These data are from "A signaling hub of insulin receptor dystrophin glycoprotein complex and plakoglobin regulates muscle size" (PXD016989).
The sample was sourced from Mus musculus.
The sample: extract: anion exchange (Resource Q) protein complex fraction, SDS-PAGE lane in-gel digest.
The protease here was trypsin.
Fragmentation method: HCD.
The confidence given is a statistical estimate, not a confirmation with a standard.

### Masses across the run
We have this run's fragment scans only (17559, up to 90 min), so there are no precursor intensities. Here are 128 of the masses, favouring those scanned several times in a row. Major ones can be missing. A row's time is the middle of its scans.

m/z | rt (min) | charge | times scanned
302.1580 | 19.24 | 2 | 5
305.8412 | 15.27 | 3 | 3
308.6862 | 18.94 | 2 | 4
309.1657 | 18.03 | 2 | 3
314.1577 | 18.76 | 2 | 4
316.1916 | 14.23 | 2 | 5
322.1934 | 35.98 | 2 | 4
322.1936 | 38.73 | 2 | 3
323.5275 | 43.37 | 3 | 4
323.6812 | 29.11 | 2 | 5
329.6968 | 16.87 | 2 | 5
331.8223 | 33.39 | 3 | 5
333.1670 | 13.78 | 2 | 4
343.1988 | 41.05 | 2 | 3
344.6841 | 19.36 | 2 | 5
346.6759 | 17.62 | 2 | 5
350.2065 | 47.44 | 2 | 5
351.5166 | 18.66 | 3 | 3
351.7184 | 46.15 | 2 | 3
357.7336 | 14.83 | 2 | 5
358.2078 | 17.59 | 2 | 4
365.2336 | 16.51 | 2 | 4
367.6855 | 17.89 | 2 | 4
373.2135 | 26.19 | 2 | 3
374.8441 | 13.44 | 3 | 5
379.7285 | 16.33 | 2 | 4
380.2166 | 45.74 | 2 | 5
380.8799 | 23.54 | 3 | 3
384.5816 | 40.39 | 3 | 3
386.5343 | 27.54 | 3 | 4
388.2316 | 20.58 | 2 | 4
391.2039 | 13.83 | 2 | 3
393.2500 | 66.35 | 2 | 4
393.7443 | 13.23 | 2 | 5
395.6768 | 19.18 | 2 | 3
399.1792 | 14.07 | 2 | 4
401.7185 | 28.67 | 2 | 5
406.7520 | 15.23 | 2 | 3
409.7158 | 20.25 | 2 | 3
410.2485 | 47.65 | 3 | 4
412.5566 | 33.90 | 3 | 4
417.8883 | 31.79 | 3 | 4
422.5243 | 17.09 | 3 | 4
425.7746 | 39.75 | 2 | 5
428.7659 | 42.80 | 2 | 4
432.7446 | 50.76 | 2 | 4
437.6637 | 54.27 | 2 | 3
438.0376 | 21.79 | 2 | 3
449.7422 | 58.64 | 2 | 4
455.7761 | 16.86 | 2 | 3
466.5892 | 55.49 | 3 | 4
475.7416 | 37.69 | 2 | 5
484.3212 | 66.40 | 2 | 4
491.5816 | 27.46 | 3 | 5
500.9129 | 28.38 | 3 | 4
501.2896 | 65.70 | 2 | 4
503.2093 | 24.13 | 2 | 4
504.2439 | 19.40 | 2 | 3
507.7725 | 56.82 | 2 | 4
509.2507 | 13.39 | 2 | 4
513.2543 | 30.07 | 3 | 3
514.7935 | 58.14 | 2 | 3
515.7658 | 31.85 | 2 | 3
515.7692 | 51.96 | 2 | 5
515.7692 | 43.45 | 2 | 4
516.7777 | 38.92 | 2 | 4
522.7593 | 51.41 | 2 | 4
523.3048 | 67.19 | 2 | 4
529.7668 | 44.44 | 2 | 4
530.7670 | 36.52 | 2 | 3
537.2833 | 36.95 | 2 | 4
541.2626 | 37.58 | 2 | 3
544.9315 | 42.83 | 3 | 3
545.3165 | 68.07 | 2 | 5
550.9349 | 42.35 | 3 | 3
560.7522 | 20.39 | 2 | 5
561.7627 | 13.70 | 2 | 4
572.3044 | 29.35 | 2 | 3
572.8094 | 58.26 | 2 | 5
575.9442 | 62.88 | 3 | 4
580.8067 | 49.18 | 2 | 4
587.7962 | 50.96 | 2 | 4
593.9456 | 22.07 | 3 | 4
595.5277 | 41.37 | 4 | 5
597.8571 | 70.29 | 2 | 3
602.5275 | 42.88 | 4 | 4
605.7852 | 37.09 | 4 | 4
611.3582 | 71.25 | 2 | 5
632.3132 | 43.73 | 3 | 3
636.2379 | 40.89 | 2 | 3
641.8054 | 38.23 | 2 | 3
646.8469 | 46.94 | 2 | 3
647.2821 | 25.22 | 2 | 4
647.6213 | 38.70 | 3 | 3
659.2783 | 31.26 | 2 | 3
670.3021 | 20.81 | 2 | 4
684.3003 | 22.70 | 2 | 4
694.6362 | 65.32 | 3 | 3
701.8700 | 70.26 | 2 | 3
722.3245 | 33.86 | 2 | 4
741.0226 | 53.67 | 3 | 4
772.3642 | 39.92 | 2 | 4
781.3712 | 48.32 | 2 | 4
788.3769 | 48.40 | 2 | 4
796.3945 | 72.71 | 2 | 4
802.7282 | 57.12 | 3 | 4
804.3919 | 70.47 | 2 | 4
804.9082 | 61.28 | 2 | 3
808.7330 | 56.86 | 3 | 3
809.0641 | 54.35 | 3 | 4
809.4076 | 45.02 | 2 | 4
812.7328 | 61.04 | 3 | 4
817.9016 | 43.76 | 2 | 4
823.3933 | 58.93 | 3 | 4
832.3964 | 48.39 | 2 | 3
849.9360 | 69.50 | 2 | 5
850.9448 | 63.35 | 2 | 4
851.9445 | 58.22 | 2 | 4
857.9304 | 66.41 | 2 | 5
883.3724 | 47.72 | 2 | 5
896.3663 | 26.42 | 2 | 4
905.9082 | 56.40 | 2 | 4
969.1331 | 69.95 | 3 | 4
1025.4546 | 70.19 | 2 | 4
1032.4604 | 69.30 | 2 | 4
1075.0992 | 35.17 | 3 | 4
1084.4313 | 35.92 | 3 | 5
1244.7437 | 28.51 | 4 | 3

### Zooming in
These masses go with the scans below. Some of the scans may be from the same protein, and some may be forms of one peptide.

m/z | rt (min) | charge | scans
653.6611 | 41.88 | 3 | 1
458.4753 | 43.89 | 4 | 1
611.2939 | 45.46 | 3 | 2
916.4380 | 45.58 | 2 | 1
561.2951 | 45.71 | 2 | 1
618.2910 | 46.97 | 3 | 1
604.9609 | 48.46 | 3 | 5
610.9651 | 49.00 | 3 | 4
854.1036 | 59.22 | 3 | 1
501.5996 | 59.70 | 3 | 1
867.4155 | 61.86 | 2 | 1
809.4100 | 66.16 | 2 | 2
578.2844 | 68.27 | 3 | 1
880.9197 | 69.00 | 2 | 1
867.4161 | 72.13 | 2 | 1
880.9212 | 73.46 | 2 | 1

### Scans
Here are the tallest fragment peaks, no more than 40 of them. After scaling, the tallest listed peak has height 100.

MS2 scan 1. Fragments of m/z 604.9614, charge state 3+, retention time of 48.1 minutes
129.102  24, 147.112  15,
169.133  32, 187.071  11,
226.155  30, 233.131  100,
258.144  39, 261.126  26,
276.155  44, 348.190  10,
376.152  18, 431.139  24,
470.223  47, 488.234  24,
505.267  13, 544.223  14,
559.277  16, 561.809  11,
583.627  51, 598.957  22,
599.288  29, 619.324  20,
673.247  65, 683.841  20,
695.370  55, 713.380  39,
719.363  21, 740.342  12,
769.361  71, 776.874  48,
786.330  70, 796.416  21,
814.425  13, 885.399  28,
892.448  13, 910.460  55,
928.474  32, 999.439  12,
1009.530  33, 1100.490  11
Peptide matches:
* M[+15.9949]LDAEDIVNTPKPD[-18.0106]EK (80%)
* M[+15.9949]LDAEDIVNT[-18.0106]PKPDEK (5%)
The fragments leave the site open.
Protein: Alpha-actinin-3 (Actn3, O88990)
Peaks accounted for (first sequence): 129.102 (y1-H2O), 147.112 (y1), 187.071 (internal-DA), 226.155 (internal-PK), 233.131 (a2), 258.144 (y2-H2O), 261.126 (b2), 276.155 (y2), 348.190 (y6 2+), 376.152 (b3), 431.139 (internal-DAED), 470.223 (y4), 505.267 (y9 2+), 561.809 (y10 2+), 583.627 (parent-CH4SO 3+), 598.957 (parent-H2O 3+), 599.288 (parent-NH3 3+), 619.324 (y11 2+), 673.247 (b6-H2O), 683.841 (y12 2+), 695.370 (y6), 719.363 (y13 2+), 740.342 (b7-CH4SO), 769.361 (b14 2+), 776.874 (y14 2+), 786.330 (b7-H2O), 796.416 (y7), 885.399 (b8-H2O), 892.448 (y8-H2O), 910.460 (y8), 999.439 (b9-H2O), 1009.530 (y9), 1100.490 (b10-H2O)

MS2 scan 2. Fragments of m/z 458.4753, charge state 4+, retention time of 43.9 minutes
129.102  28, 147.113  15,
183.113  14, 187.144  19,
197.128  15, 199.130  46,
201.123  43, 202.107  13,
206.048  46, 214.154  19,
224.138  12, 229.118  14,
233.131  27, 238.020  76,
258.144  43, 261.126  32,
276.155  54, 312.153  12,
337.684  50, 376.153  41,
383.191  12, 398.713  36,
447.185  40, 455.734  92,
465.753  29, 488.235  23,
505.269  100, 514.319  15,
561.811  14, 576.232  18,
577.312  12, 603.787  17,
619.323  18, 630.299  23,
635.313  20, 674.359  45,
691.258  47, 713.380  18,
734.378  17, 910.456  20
Peptide matches:
* M[+15.9949]LDAEDIVNTPKPDEK (99%)
Protein: Alpha-actinin-3 (Actn3, O88990)
Peaks accounted for: 129.102 (y1-H2O), 147.113 (y1), 197.128 (b2-CH4SO), 201.123 (internal-LD-CO), 229.118 (internal-LD), 233.131 (a2), 258.144 (y2-H2O), 261.126 (b2), 276.155 (y2), 312.153 (b3-CH4SO), 376.153 (b3), 383.191 (b4-CH4SO), 398.713 (y7-H2O 2+), 447.185 (b4), 455.734 (y8-H2O 2+), 488.235 (y4), 505.269 (y9-H2O 2+), 561.811 (y10-H2O 2+), 576.232 (b5), 619.323 (y11-H2O 2+), 691.258 (b6), 713.380 (y6), 910.456 (y8-H2O)

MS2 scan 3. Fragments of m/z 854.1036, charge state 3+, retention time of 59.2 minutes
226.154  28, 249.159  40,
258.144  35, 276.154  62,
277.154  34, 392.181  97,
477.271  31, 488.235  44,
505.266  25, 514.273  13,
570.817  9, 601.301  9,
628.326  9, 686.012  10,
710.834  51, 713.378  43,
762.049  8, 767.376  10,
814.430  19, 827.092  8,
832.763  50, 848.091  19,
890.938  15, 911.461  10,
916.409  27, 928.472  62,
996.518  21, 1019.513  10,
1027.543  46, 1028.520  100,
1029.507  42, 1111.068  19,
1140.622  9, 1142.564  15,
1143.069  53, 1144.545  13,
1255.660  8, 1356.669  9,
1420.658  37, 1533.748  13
Compared with scan 2, the neutral mass is about 729.42 Da heavier. Shared peaks include scan 2's y2, y4 and y6. Shifted by that mass: scan 2's b6 to 1420.658 (b12 here).
Peptide matches:
* YLDIPKM[+15.9949]LDAEDIVNTPKPDEK (99%)
Protein: Alpha-actinin-3 (Actn3, O88990)
Peaks accounted for: 226.154 (internal-PK), 249.159 (a2), 258.144 (y2-H2O), 276.154 (y2), 277.154 (b2), 392.181 (b3), 477.271 (a4), 488.235 (y4), 505.266 (b4), 514.273 (y9 2+), 570.817 (y10 2+), 601.301 (internal-PKM[+15.9949]LD), 628.326 (y11 2+), 710.834 (b12 2+), 713.378 (y6), 762.049 (y20 3+), 767.376 (b13 2+), 814.430 (y7), 832.763 (parent-CH4SO 3+), 848.091 (parent-H2O 3+), 928.472 (y8), 996.518 (y18-CH4SO 2+), 1019.513 (y18-H2O 2+), 1027.543 (y9), 1028.520 (y18 2+), 1140.622 (y10), 1142.564 (y20 2+), 1143.069 (b20 2+), 1255.660 (y11), 1356.669 (b12-CH4SO), 1420.658 (b12), 1533.748 (b13)

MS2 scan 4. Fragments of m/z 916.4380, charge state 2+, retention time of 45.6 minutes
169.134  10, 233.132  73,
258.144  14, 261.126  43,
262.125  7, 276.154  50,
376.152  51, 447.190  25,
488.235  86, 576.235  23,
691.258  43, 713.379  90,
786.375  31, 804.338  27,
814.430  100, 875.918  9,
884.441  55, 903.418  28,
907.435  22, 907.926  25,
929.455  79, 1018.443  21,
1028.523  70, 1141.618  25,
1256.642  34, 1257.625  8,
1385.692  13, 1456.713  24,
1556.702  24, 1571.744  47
Compared with scan 2, this peptide measures about 0.99 Da heavier. Shared peaks include scan 2's b2, b3, b4, b5, b6, y2, y4 and y6.
Peptide matches:
* M[+15.9949]LDAEDIVN[+0.9840]TPKPDEK (99%)
Protein: Alpha-actinin-3 (Actn3, O88990)
Peaks accounted for: 233.132 (a2), 258.144 (y2-H2O), 261.126 (b2), 276.154 (y2), 376.152 (b3), 447.190 (b4), 488.235 (y4), 576.235 (b5), 691.258 (b6), 713.379 (y6), 786.375 (y14 2+), 804.338 (b7), 814.430 (y7), 884.441 (parent-CH4SO 2+), 903.418 (b8), 907.435 (parent-H2O 2+), 907.926 (parent-NH3 2+), 929.455 (y8), 1018.443 (b9), 1028.523 (y9), 1141.618 (y10), 1256.642 (y11), 1385.692 (y12), 1456.713 (y13), 1556.702 (b14), 1571.744 (y14)

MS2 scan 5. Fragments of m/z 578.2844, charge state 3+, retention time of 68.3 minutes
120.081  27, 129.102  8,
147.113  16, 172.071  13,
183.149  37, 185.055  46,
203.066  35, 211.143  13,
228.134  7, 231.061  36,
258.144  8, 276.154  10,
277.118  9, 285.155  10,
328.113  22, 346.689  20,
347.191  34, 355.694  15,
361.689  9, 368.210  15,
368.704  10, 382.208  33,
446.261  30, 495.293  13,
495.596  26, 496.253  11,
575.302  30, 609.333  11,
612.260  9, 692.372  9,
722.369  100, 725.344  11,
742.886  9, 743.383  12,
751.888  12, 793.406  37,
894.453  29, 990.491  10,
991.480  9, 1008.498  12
Peptide matches:
* DDPIGNLNTAFEVAEK (99%)
Protein: Alpha-actinin-3 (Actn3, O88990)
Peaks accounted for: 120.081 (Imm-F), 129.102 (y1-H2O), 147.113 (y1), 172.071 (internal-GN), 183.149 (internal-PI-CO), 203.066 (a2), 211.143 (internal-PI), 228.134 (internal-NL), 231.061 (b2), 258.144 (y2-H2O), 276.154 (y2), 277.118 (internal-FE), 285.155 (internal-IGN), 328.113 (b3), 347.191 (y3), 361.689 (y6 2+), 382.208 (internal-PIGN), 446.261 (y4), 495.293 (internal-PIGNL), 575.302 (y5), 609.333 (internal-PIGNLN), 612.260 (b6), 722.369 (y6), 725.344 (b7), 742.886 (y14-H2O 2+), 743.383 (y14-NH3 2+), 751.888 (y14 2+), 793.406 (y7), 894.453 (y8), 990.491 (y9-H2O), 1008.498 (y9)

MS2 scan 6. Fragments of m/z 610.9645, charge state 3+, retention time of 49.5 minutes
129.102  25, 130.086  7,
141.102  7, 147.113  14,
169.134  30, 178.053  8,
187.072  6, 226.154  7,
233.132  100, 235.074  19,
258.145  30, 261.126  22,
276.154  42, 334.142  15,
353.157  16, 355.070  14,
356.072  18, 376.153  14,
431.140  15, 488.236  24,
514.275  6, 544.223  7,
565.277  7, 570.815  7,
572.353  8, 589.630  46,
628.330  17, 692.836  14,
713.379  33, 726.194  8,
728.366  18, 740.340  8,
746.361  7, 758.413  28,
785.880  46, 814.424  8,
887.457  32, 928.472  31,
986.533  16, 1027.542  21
Same neutral mass as scan 2, at another charge, but 6 min later. Recurring here: scan 2's b2, b3, y1, y2, y4 and y6.
Peptide matches:
* M[+15.9949]LDAEDIVNTPKPDEK (99%)
Protein: Alpha-actinin-3 (Actn3, O88990)
Peaks accounted for: 129.102 (y1-H2O), 130.086 (y1-NH3), 147.113 (y1), 187.072 (internal-DA), 226.154 (internal-PK), 233.132 (a2), 258.145 (y2-H2O), 261.126 (b2), 276.154 (y2), 376.153 (b3), 431.140 (internal-DAED), 488.236 (y4), 514.275 (y9 2+), 570.815 (y10 2+), 589.630 (parent-CH4SO 3+), 628.330 (y11 2+), 713.379 (y6), 728.366 (y13 2+), 740.340 (b7-CH4SO), 785.880 (y14 2+), 814.424 (y7), 928.472 (y8), 1027.542 (y9)

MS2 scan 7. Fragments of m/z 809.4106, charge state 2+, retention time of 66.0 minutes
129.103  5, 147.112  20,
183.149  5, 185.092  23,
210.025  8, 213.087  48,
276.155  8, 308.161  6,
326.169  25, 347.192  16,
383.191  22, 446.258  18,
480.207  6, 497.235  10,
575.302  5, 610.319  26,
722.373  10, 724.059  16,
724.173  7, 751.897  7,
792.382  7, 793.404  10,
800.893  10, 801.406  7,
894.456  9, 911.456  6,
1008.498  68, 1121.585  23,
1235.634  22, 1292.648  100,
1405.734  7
Against scan 5, the neutral mass is about 115.02 Da lighter. Recurring here: scan 5's y3, y4, y5, y6, y7, y8, y9 and y14 2+. Shifted by that mass: scan 5's b3 to 213.087 (b2 here), b6 to 497.235 (b5 here), b7 to 610.319 (b6 here).
Peptide matches:
* DPIGNLNTAFEVAEK (99%)
Protein: Alpha-actinin-3 (Actn3, O88990)
Peaks accounted for: 129.103 (y1-H2O), 147.112 (y1), 185.092 (a2), 213.087 (b2), 276.155 (y2), 308.161 (b3-H2O), 326.169 (b3), 347.192 (y3), 383.191 (b4), 446.258 (y4), 480.207 (b5-NH3), 497.235 (b5), 575.302 (y5), 610.319 (b6), 722.373 (y6), 751.897 (y14 2+), 793.404 (y7), 800.893 (parent-NH3 2+), 894.456 (y8), 1008.498 (y9), 1121.585 (y10), 1235.634 (y11), 1292.648 (y12), 1405.734 (y13)

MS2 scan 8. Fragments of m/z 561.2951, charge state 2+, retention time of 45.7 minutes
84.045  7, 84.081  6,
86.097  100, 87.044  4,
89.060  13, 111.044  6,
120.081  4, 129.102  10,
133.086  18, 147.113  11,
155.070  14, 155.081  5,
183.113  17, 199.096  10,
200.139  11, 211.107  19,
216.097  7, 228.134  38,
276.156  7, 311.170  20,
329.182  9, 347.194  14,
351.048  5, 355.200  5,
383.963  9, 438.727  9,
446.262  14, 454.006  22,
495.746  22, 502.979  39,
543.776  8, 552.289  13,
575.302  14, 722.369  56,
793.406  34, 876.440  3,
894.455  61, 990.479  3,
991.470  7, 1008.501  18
Relative to scan 7, the neutral mass is about 496.23 Da lighter. Shared peaks include scan 7's y2, y3, y4, y5, y6, y7, y8 and y9.
Peptide matches:
* LNTAFEVAEK (99%)
Protein: Alpha-actinin-3 (Actn3, O88990)
Peaks accounted for: 84.045 (Imm-E-H2O), 84.081 (Imm-K-NH3), 86.097 (Imm-L/I), 120.081 (Imm-F), 129.102 (y1-H2O), 147.113 (y1), 200.139 (a2), 211.107 (b2-NH3), 216.097 (internal-NT), 228.134 (b2), 276.156 (y2), 311.170 (b3-H2O), 329.182 (b3), 347.194 (y3), 438.727 (y8-H2O 2+), 446.262 (y4), 495.746 (y9-H2O 2+), 552.289 (parent-H2O 2+), 575.302 (y5), 722.369 (y6), 793.406 (y7), 876.440 (y8-H2O), 894.455 (y8), 990.479 (y9-H2O), 991.470 (y9-NH3), 1008.501 (y9)

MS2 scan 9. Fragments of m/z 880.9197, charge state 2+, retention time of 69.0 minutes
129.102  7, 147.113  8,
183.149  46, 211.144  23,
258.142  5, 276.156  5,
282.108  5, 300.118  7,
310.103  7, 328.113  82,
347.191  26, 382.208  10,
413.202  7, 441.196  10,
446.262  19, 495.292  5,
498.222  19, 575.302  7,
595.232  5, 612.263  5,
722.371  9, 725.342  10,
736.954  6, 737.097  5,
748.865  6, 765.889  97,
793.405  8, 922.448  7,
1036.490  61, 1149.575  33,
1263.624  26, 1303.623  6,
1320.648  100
Relative to scan 5, this peptide measures about 27.99 Da heavier. Shared peaks include that scan's b7, y1, y2, y3, y4, y5, y6 and y7. Moved by the same mass, divided by the ion's charge: scan 5's y8 to 922.448, y9 to 1036.490, y14 2+ to 765.889.
Peptide matches:
* DDPIGNLNT[+27.9949]AFEVAEK (90%)
Protein: Alpha-actinin-3 (Actn3, O88990)
Peaks accounted for: 129.102 (y1-H2O), 147.113 (y1), 183.149 (internal-PI-CO), 211.144 (internal-PI), 258.142 (y2-H2O), 276.156 (y2), 300.118 (a3), 310.103 (b3-H2O), 328.113 (b3), 347.191 (y3), 382.208 (internal-PIGN), 413.202 (a4), 441.196 (b4), 446.262 (y4), 495.292 (internal-PIGNL), 498.222 (b5), 575.302 (y5), 595.232 (b6-NH3), 612.263 (b6), 722.371 (y6), 725.342 (b7), 765.889 (y14 2+), 793.405 (y7), 922.448 (y8), 1036.490 (y9), 1149.575 (y10), 1263.624 (y11), 1303.623 (y12-NH3), 1320.648 (y12)

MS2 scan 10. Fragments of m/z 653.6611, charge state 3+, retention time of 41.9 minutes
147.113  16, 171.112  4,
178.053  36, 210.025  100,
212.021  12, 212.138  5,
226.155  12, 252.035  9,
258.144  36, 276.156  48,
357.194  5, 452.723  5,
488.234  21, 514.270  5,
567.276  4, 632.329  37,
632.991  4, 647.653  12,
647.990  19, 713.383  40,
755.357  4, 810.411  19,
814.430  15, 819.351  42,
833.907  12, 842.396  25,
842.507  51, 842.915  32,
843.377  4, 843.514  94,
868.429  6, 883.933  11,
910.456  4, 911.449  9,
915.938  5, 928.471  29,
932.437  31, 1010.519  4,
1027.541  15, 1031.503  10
Relative to scan 2, this peptide measures about 128.09 Da heavier. The peaks in common include scan 2's y1, y2, y4 and y6. Shifted by that mass: that scan's b6 to 819.351 (b7 here).
Peptide matches:
* KM[+15.9949]LDAEDIVNTPKPDEK (99%)
Protein: Alpha-actinin-3 (Actn3, O88990)
Peaks accounted for: 147.113 (y1), 212.138 (b2-CH4SO), 226.155 (internal-PK), 258.144 (y2-H2O), 276.156 (y2), 357.194 (y6 2+), 488.234 (y4), 514.270 (y9 2+), 567.276 (internal-PKPDE), 632.329 (parent-CH4SO 3+), 647.653 (parent-H2O 3+), 647.990 (parent-NH3 3+), 713.383 (y6), 755.357 (b7-CH4SO), 814.430 (y7), 819.351 (b7), 833.907 (b15-NH3 2+), 910.456 (y8-H2O), 911.449 (y8-NH3), 915.938 (y16 2+), 928.471 (y8), 932.437 (b8), 1010.519 (y9-NH3), 1027.541 (y9), 1031.503 (b9)

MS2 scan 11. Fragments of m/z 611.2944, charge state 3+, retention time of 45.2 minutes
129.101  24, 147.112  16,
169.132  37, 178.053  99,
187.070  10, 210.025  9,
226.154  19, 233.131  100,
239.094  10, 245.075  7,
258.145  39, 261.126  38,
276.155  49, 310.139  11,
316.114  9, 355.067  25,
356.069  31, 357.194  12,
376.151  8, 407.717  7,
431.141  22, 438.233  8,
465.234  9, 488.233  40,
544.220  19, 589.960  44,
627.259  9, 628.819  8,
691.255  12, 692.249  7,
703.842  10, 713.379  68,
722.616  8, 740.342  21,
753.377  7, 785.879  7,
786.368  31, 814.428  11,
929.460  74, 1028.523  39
The same neutral mass as scan 4, in a different charge state and at about the same time. Recurring here: scan 4's b6, y2, y4, y6, y7, y8, y9 and y14 2+.
Peptide matches:
* M[+15.9949]LDAEDIVN[+0.9840]TPKPDEK (99%)
Protein: Alpha-actinin-3 (Actn3, O88990)
Peaks accounted for: 129.101 (y1-H2O), 147.112 (y1), 187.070 (internal-DA), 226.154 (internal-PK), 233.131 (a2), 245.075 (internal-ED), 258.145 (y2-H2O), 261.126 (b2), 276.155 (y2), 316.114 (internal-DAE), 357.194 (y6 2+), 376.151 (b3), 407.717 (y7 2+), 431.141 (internal-DAED), 438.233 (internal-PKPD), 465.234 (y8 2+), 488.233 (y4), 589.960 (parent-CH4SO 3+), 627.259 (b6-CH4SO), 628.819 (y11 2+), 691.255 (b6), 713.379 (y6), 740.342 (b7-CH4SO), 786.368 (y14 2+), 814.428 (y7), 929.460 (y8), 1028.523 (y9)

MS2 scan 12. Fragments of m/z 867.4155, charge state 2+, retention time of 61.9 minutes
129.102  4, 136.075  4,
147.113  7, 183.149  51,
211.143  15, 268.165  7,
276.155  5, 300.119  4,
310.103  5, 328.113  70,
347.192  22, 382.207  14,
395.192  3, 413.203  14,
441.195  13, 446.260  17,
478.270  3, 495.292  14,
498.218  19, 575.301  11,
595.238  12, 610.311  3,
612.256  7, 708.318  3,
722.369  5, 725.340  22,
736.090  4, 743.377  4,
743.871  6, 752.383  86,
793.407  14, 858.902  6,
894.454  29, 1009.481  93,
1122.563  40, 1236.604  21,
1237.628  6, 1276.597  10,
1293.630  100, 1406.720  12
Compared with scan 5, the neutral mass is about 0.99 Da heavier. The peaks in common include scan 5's y1, y2, y3, y4, y5, y6, y7 and y8. Shifted by that mass, divided by the ion's charge: that scan's y9 to 1009.481, y14 2+ to 752.383.
Peptide matches:
* DDPIGNLN[+0.9840]TAFEVAEK (99%)
Protein: Alpha-actinin-3 (Actn3, O88990)
Peaks accounted for: 129.102 (y1-H2O), 147.113 (y1), 183.149 (internal-PI-CO), 211.143 (internal-PI), 268.165 (internal-PIG), 276.155 (y2), 300.119 (a3), 310.103 (b3-H2O), 328.113 (b3), 347.192 (y3), 382.207 (internal-PIGN), 413.203 (a4), 441.195 (b4), 446.260 (y4), 495.292 (internal-PIGNL), 498.218 (b5), 575.301 (y5), 595.238 (b6-NH3), 612.256 (b6), 708.318 (b7-NH3), 722.369 (y6), 725.340 (b7), 743.377 (y14-H2O 2+), 743.871 (y14-NH3 2+), 752.383 (y14 2+), 793.407 (y7), 858.902 (parent-NH3 2+), 894.454 (y8), 1009.481 (y9), 1122.563 (y10), 1236.604 (y11), 1276.597 (y12-NH3), 1293.630 (y12), 1406.720 (y13)

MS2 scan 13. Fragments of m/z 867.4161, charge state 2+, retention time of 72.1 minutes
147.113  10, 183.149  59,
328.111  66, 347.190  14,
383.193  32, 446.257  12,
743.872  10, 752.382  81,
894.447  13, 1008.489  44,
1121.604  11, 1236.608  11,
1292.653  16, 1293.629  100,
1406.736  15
The same precursor as scan 12, but 10 min later. A modification may sit on another residue here, which would move the fragments between the two sites. The peaks in common include scan 12's y1, y3, y4, y8, y11, y12, y13 and y14 2+.
Peptide matches:
* DDPIGN[+0.9840]LNTAFEVAEK (95%)
Protein: Alpha-actinin-3 (Actn3, O88990)
Peaks accounted for: 147.113 (y1), 328.111 (b3), 347.190 (y3), 383.193 (internal-DPIG), 446.257 (y4), 743.872 (y14-NH3 2+), 752.382 (y14 2+), 894.447 (y8), 1008.489 (y9), 1236.608 (y11), 1293.629 (y12), 1406.736 (y13)

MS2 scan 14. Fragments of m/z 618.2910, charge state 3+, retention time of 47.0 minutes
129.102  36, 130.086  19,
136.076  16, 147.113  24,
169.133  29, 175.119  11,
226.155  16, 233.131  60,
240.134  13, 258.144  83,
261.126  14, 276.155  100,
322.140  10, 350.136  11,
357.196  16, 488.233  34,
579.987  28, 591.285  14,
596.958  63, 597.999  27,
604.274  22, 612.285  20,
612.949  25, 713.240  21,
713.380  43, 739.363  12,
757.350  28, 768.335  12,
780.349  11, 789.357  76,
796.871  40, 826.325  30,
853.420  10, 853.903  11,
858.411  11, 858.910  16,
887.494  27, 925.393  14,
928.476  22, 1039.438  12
Compared with scan 2, the neutral mass is about 21.98 Da heavier. The peaks in common include that scan's b2, y1, y2, y4 and y6. Moved by the same mass: scan 2's b6 to 713.240.
Peptide matches:
* M[+15.9949]LDAEDIVNTPKPDEK and a sodium ion in place of a proton (+21.982 Da), position not fixed by the fragments (90%)
Protein: Alpha-actinin-3 (Actn3, O88990)
Peaks accounted for: 129.102 (y1-H2O), 130.086 (y1-NH3), 147.113 (y1), 226.155 (internal-PK), 233.131 (a2), 258.144 (y2-H2O), 261.126 (b2), 276.155 (y2), 357.196 (y6 2+), 488.233 (y4), 596.958 (parent-CH4SO 3+), 612.285 (parent-H2O 3+), 713.240 (b6), 713.380 (y6), 739.363 (y13 2+), 780.349 (b14-H2O 2+), 789.357 (b14 2+), 796.871 (y14 2+), 826.325 (b7), 853.420 (y15 2+), 925.393 (b8), 928.476 (y8), 1039.438 (b9)

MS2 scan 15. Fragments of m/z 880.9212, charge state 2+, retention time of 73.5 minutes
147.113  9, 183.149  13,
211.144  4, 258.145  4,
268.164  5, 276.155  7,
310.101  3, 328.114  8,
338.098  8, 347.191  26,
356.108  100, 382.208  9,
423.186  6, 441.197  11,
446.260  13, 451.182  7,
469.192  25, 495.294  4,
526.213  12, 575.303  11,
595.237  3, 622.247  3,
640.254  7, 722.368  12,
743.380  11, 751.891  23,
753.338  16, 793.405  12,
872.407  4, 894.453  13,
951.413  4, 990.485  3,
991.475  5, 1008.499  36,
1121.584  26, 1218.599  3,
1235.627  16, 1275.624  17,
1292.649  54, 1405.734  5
The same precursor as scan 9, but 4 min later. A modification may sit on another residue here, which would move the fragments between the two sites. The peaks in common include scan 9's y1, y2, y3, y4, y5, y6 and y7.
Peptide matches:
* [+27.9949]-DDPIGNLNTAFEVAEK (85%)
Protein: Alpha-actinin-3 (Actn3, O88990)
Peaks accounted for: 147.113 (y1), 183.149 (internal-PI-CO), 211.144 (internal-PI), 258.145 (y2-H2O), 268.164 (internal-PIG), 276.155 (y2), 328.114 (a3), 338.098 (b3-H2O), 347.191 (y3), 356.108 (b3), 382.208 (internal-PIGN), 441.197 (a4), 446.260 (y4), 451.182 (b4-H2O), 469.192 (b4), 495.294 (internal-PIGNL), 526.213 (b5), 575.303 (y5), 622.247 (b6-H2O), 640.254 (b6), 722.368 (y6), 743.380 (y14-NH3 2+), 751.891 (y14 2+), 753.338 (b7), 793.405 (y7), 872.407 (parent-NH3 2+), 894.453 (y8), 990.485 (y9-H2O), 991.475 (y9-NH3), 1008.499 (y9), 1121.584 (y10), 1218.599 (y11-NH3), 1235.627 (y11), 1275.624 (y12-NH3), 1292.649 (y12), 1405.734 (y13)

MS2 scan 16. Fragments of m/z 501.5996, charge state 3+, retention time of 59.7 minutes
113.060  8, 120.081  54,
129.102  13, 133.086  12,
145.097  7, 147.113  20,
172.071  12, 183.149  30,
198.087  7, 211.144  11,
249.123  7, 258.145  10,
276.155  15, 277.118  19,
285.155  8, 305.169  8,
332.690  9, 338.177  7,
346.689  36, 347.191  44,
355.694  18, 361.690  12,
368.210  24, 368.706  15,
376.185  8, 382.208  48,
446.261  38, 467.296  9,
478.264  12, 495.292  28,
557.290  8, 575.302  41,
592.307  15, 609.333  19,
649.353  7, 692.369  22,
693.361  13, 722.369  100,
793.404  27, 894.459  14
Compared with scan 7, the neutral mass is about 115.03 Da lighter. The peaks in common include that scan's y1, y2, y3, y4, y5, y6, y7 and y8. Moved by the same mass: that scan's b3 to 211.144 (b2 here), b5 to 382.208 (b4 here), b6 to 495.292 (b5 here).
Peptide matches:
* PIGNLNTAFEVAEK (99%)
Protein: Alpha-actinin-3 (Actn3, O88990)
Peaks accounted for: 120.081 (Imm-F), 129.102 (y1-H2O), 147.113 (y1), 172.071 (internal-GN), 183.149 (a2), 211.144 (b2), 249.123 (internal-FE-CO), 258.145 (y2-H2O), 276.155 (y2), 277.118 (internal-FE), 285.155 (internal-IGN), 347.191 (y3), 361.690 (y6 2+), 376.185 (internal-FEV), 382.208 (b4), 446.261 (y4), 467.296 (a5), 478.264 (b5-NH3), 495.292 (b5), 557.290 (y5-H2O), 575.302 (y5), 592.307 (b6-NH3), 609.333 (b6), 692.369 (b7-H2O), 693.361 (b7-NH3), 722.369 (y6), 793.404 (y7), 894.459 (y8)

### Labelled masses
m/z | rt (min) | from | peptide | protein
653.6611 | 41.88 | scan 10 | KM[+15.9949]LDAEDIVNTPKPDEK | Actn3
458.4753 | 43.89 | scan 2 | M[+15.9949]LDAEDIVNTPKPDEK | Actn3
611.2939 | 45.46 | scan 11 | M[+15.9949]LDAEDIVN[+0.9840]TPKPDEK | Actn3
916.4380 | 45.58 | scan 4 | M[+15.9949]LDAEDIVN[+0.9840]TPKPDEK | Actn3
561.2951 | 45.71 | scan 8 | LNTAFEVAEK | Actn3
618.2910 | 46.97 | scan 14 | M[+15.9949]LDAEDIVNTPKPDEK with a sodium ion in place of a proton (+21.982 Da); the site is not settled | Actn3
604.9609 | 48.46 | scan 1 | M[+15.9949]LDAEDIVNTPKPD[-18.0106]EK (site uncertain) | Actn3
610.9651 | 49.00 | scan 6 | M[+15.9949]LDAEDIVNTPKPDEK | Actn3
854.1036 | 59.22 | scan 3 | YLDIPKM[+15.9949]LDAEDIVNTPKPDEK | Actn3
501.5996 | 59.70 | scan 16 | PIGNLNTAFEVAEK | Actn3
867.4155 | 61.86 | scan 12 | DDPIGNLN[+0.9840]TAFEVAEK | Actn3
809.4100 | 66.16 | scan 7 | DPIGNLNTAFEVAEK | Actn3
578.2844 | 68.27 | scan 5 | DDPIGNLNTAFEVAEK | Actn3
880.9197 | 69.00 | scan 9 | DDPIGNLNT[+27.9949]AFEVAEK | Actn3
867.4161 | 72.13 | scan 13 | DDPIGN[+0.9840]LNTAFEVAEK | Actn3
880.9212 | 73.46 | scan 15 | [+27.9949]-DDPIGNLNTAFEVAEK | Actn3

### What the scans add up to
- Scans 1, 2, 3, 4, 5, 6, 7, 8, 9, 10, 11, 12, 13, 14, 15 and 16: 7 peptides of Alpha-actinin-3 (Actn3, O88990). These scans cover residues 212-249 of its 900 residues.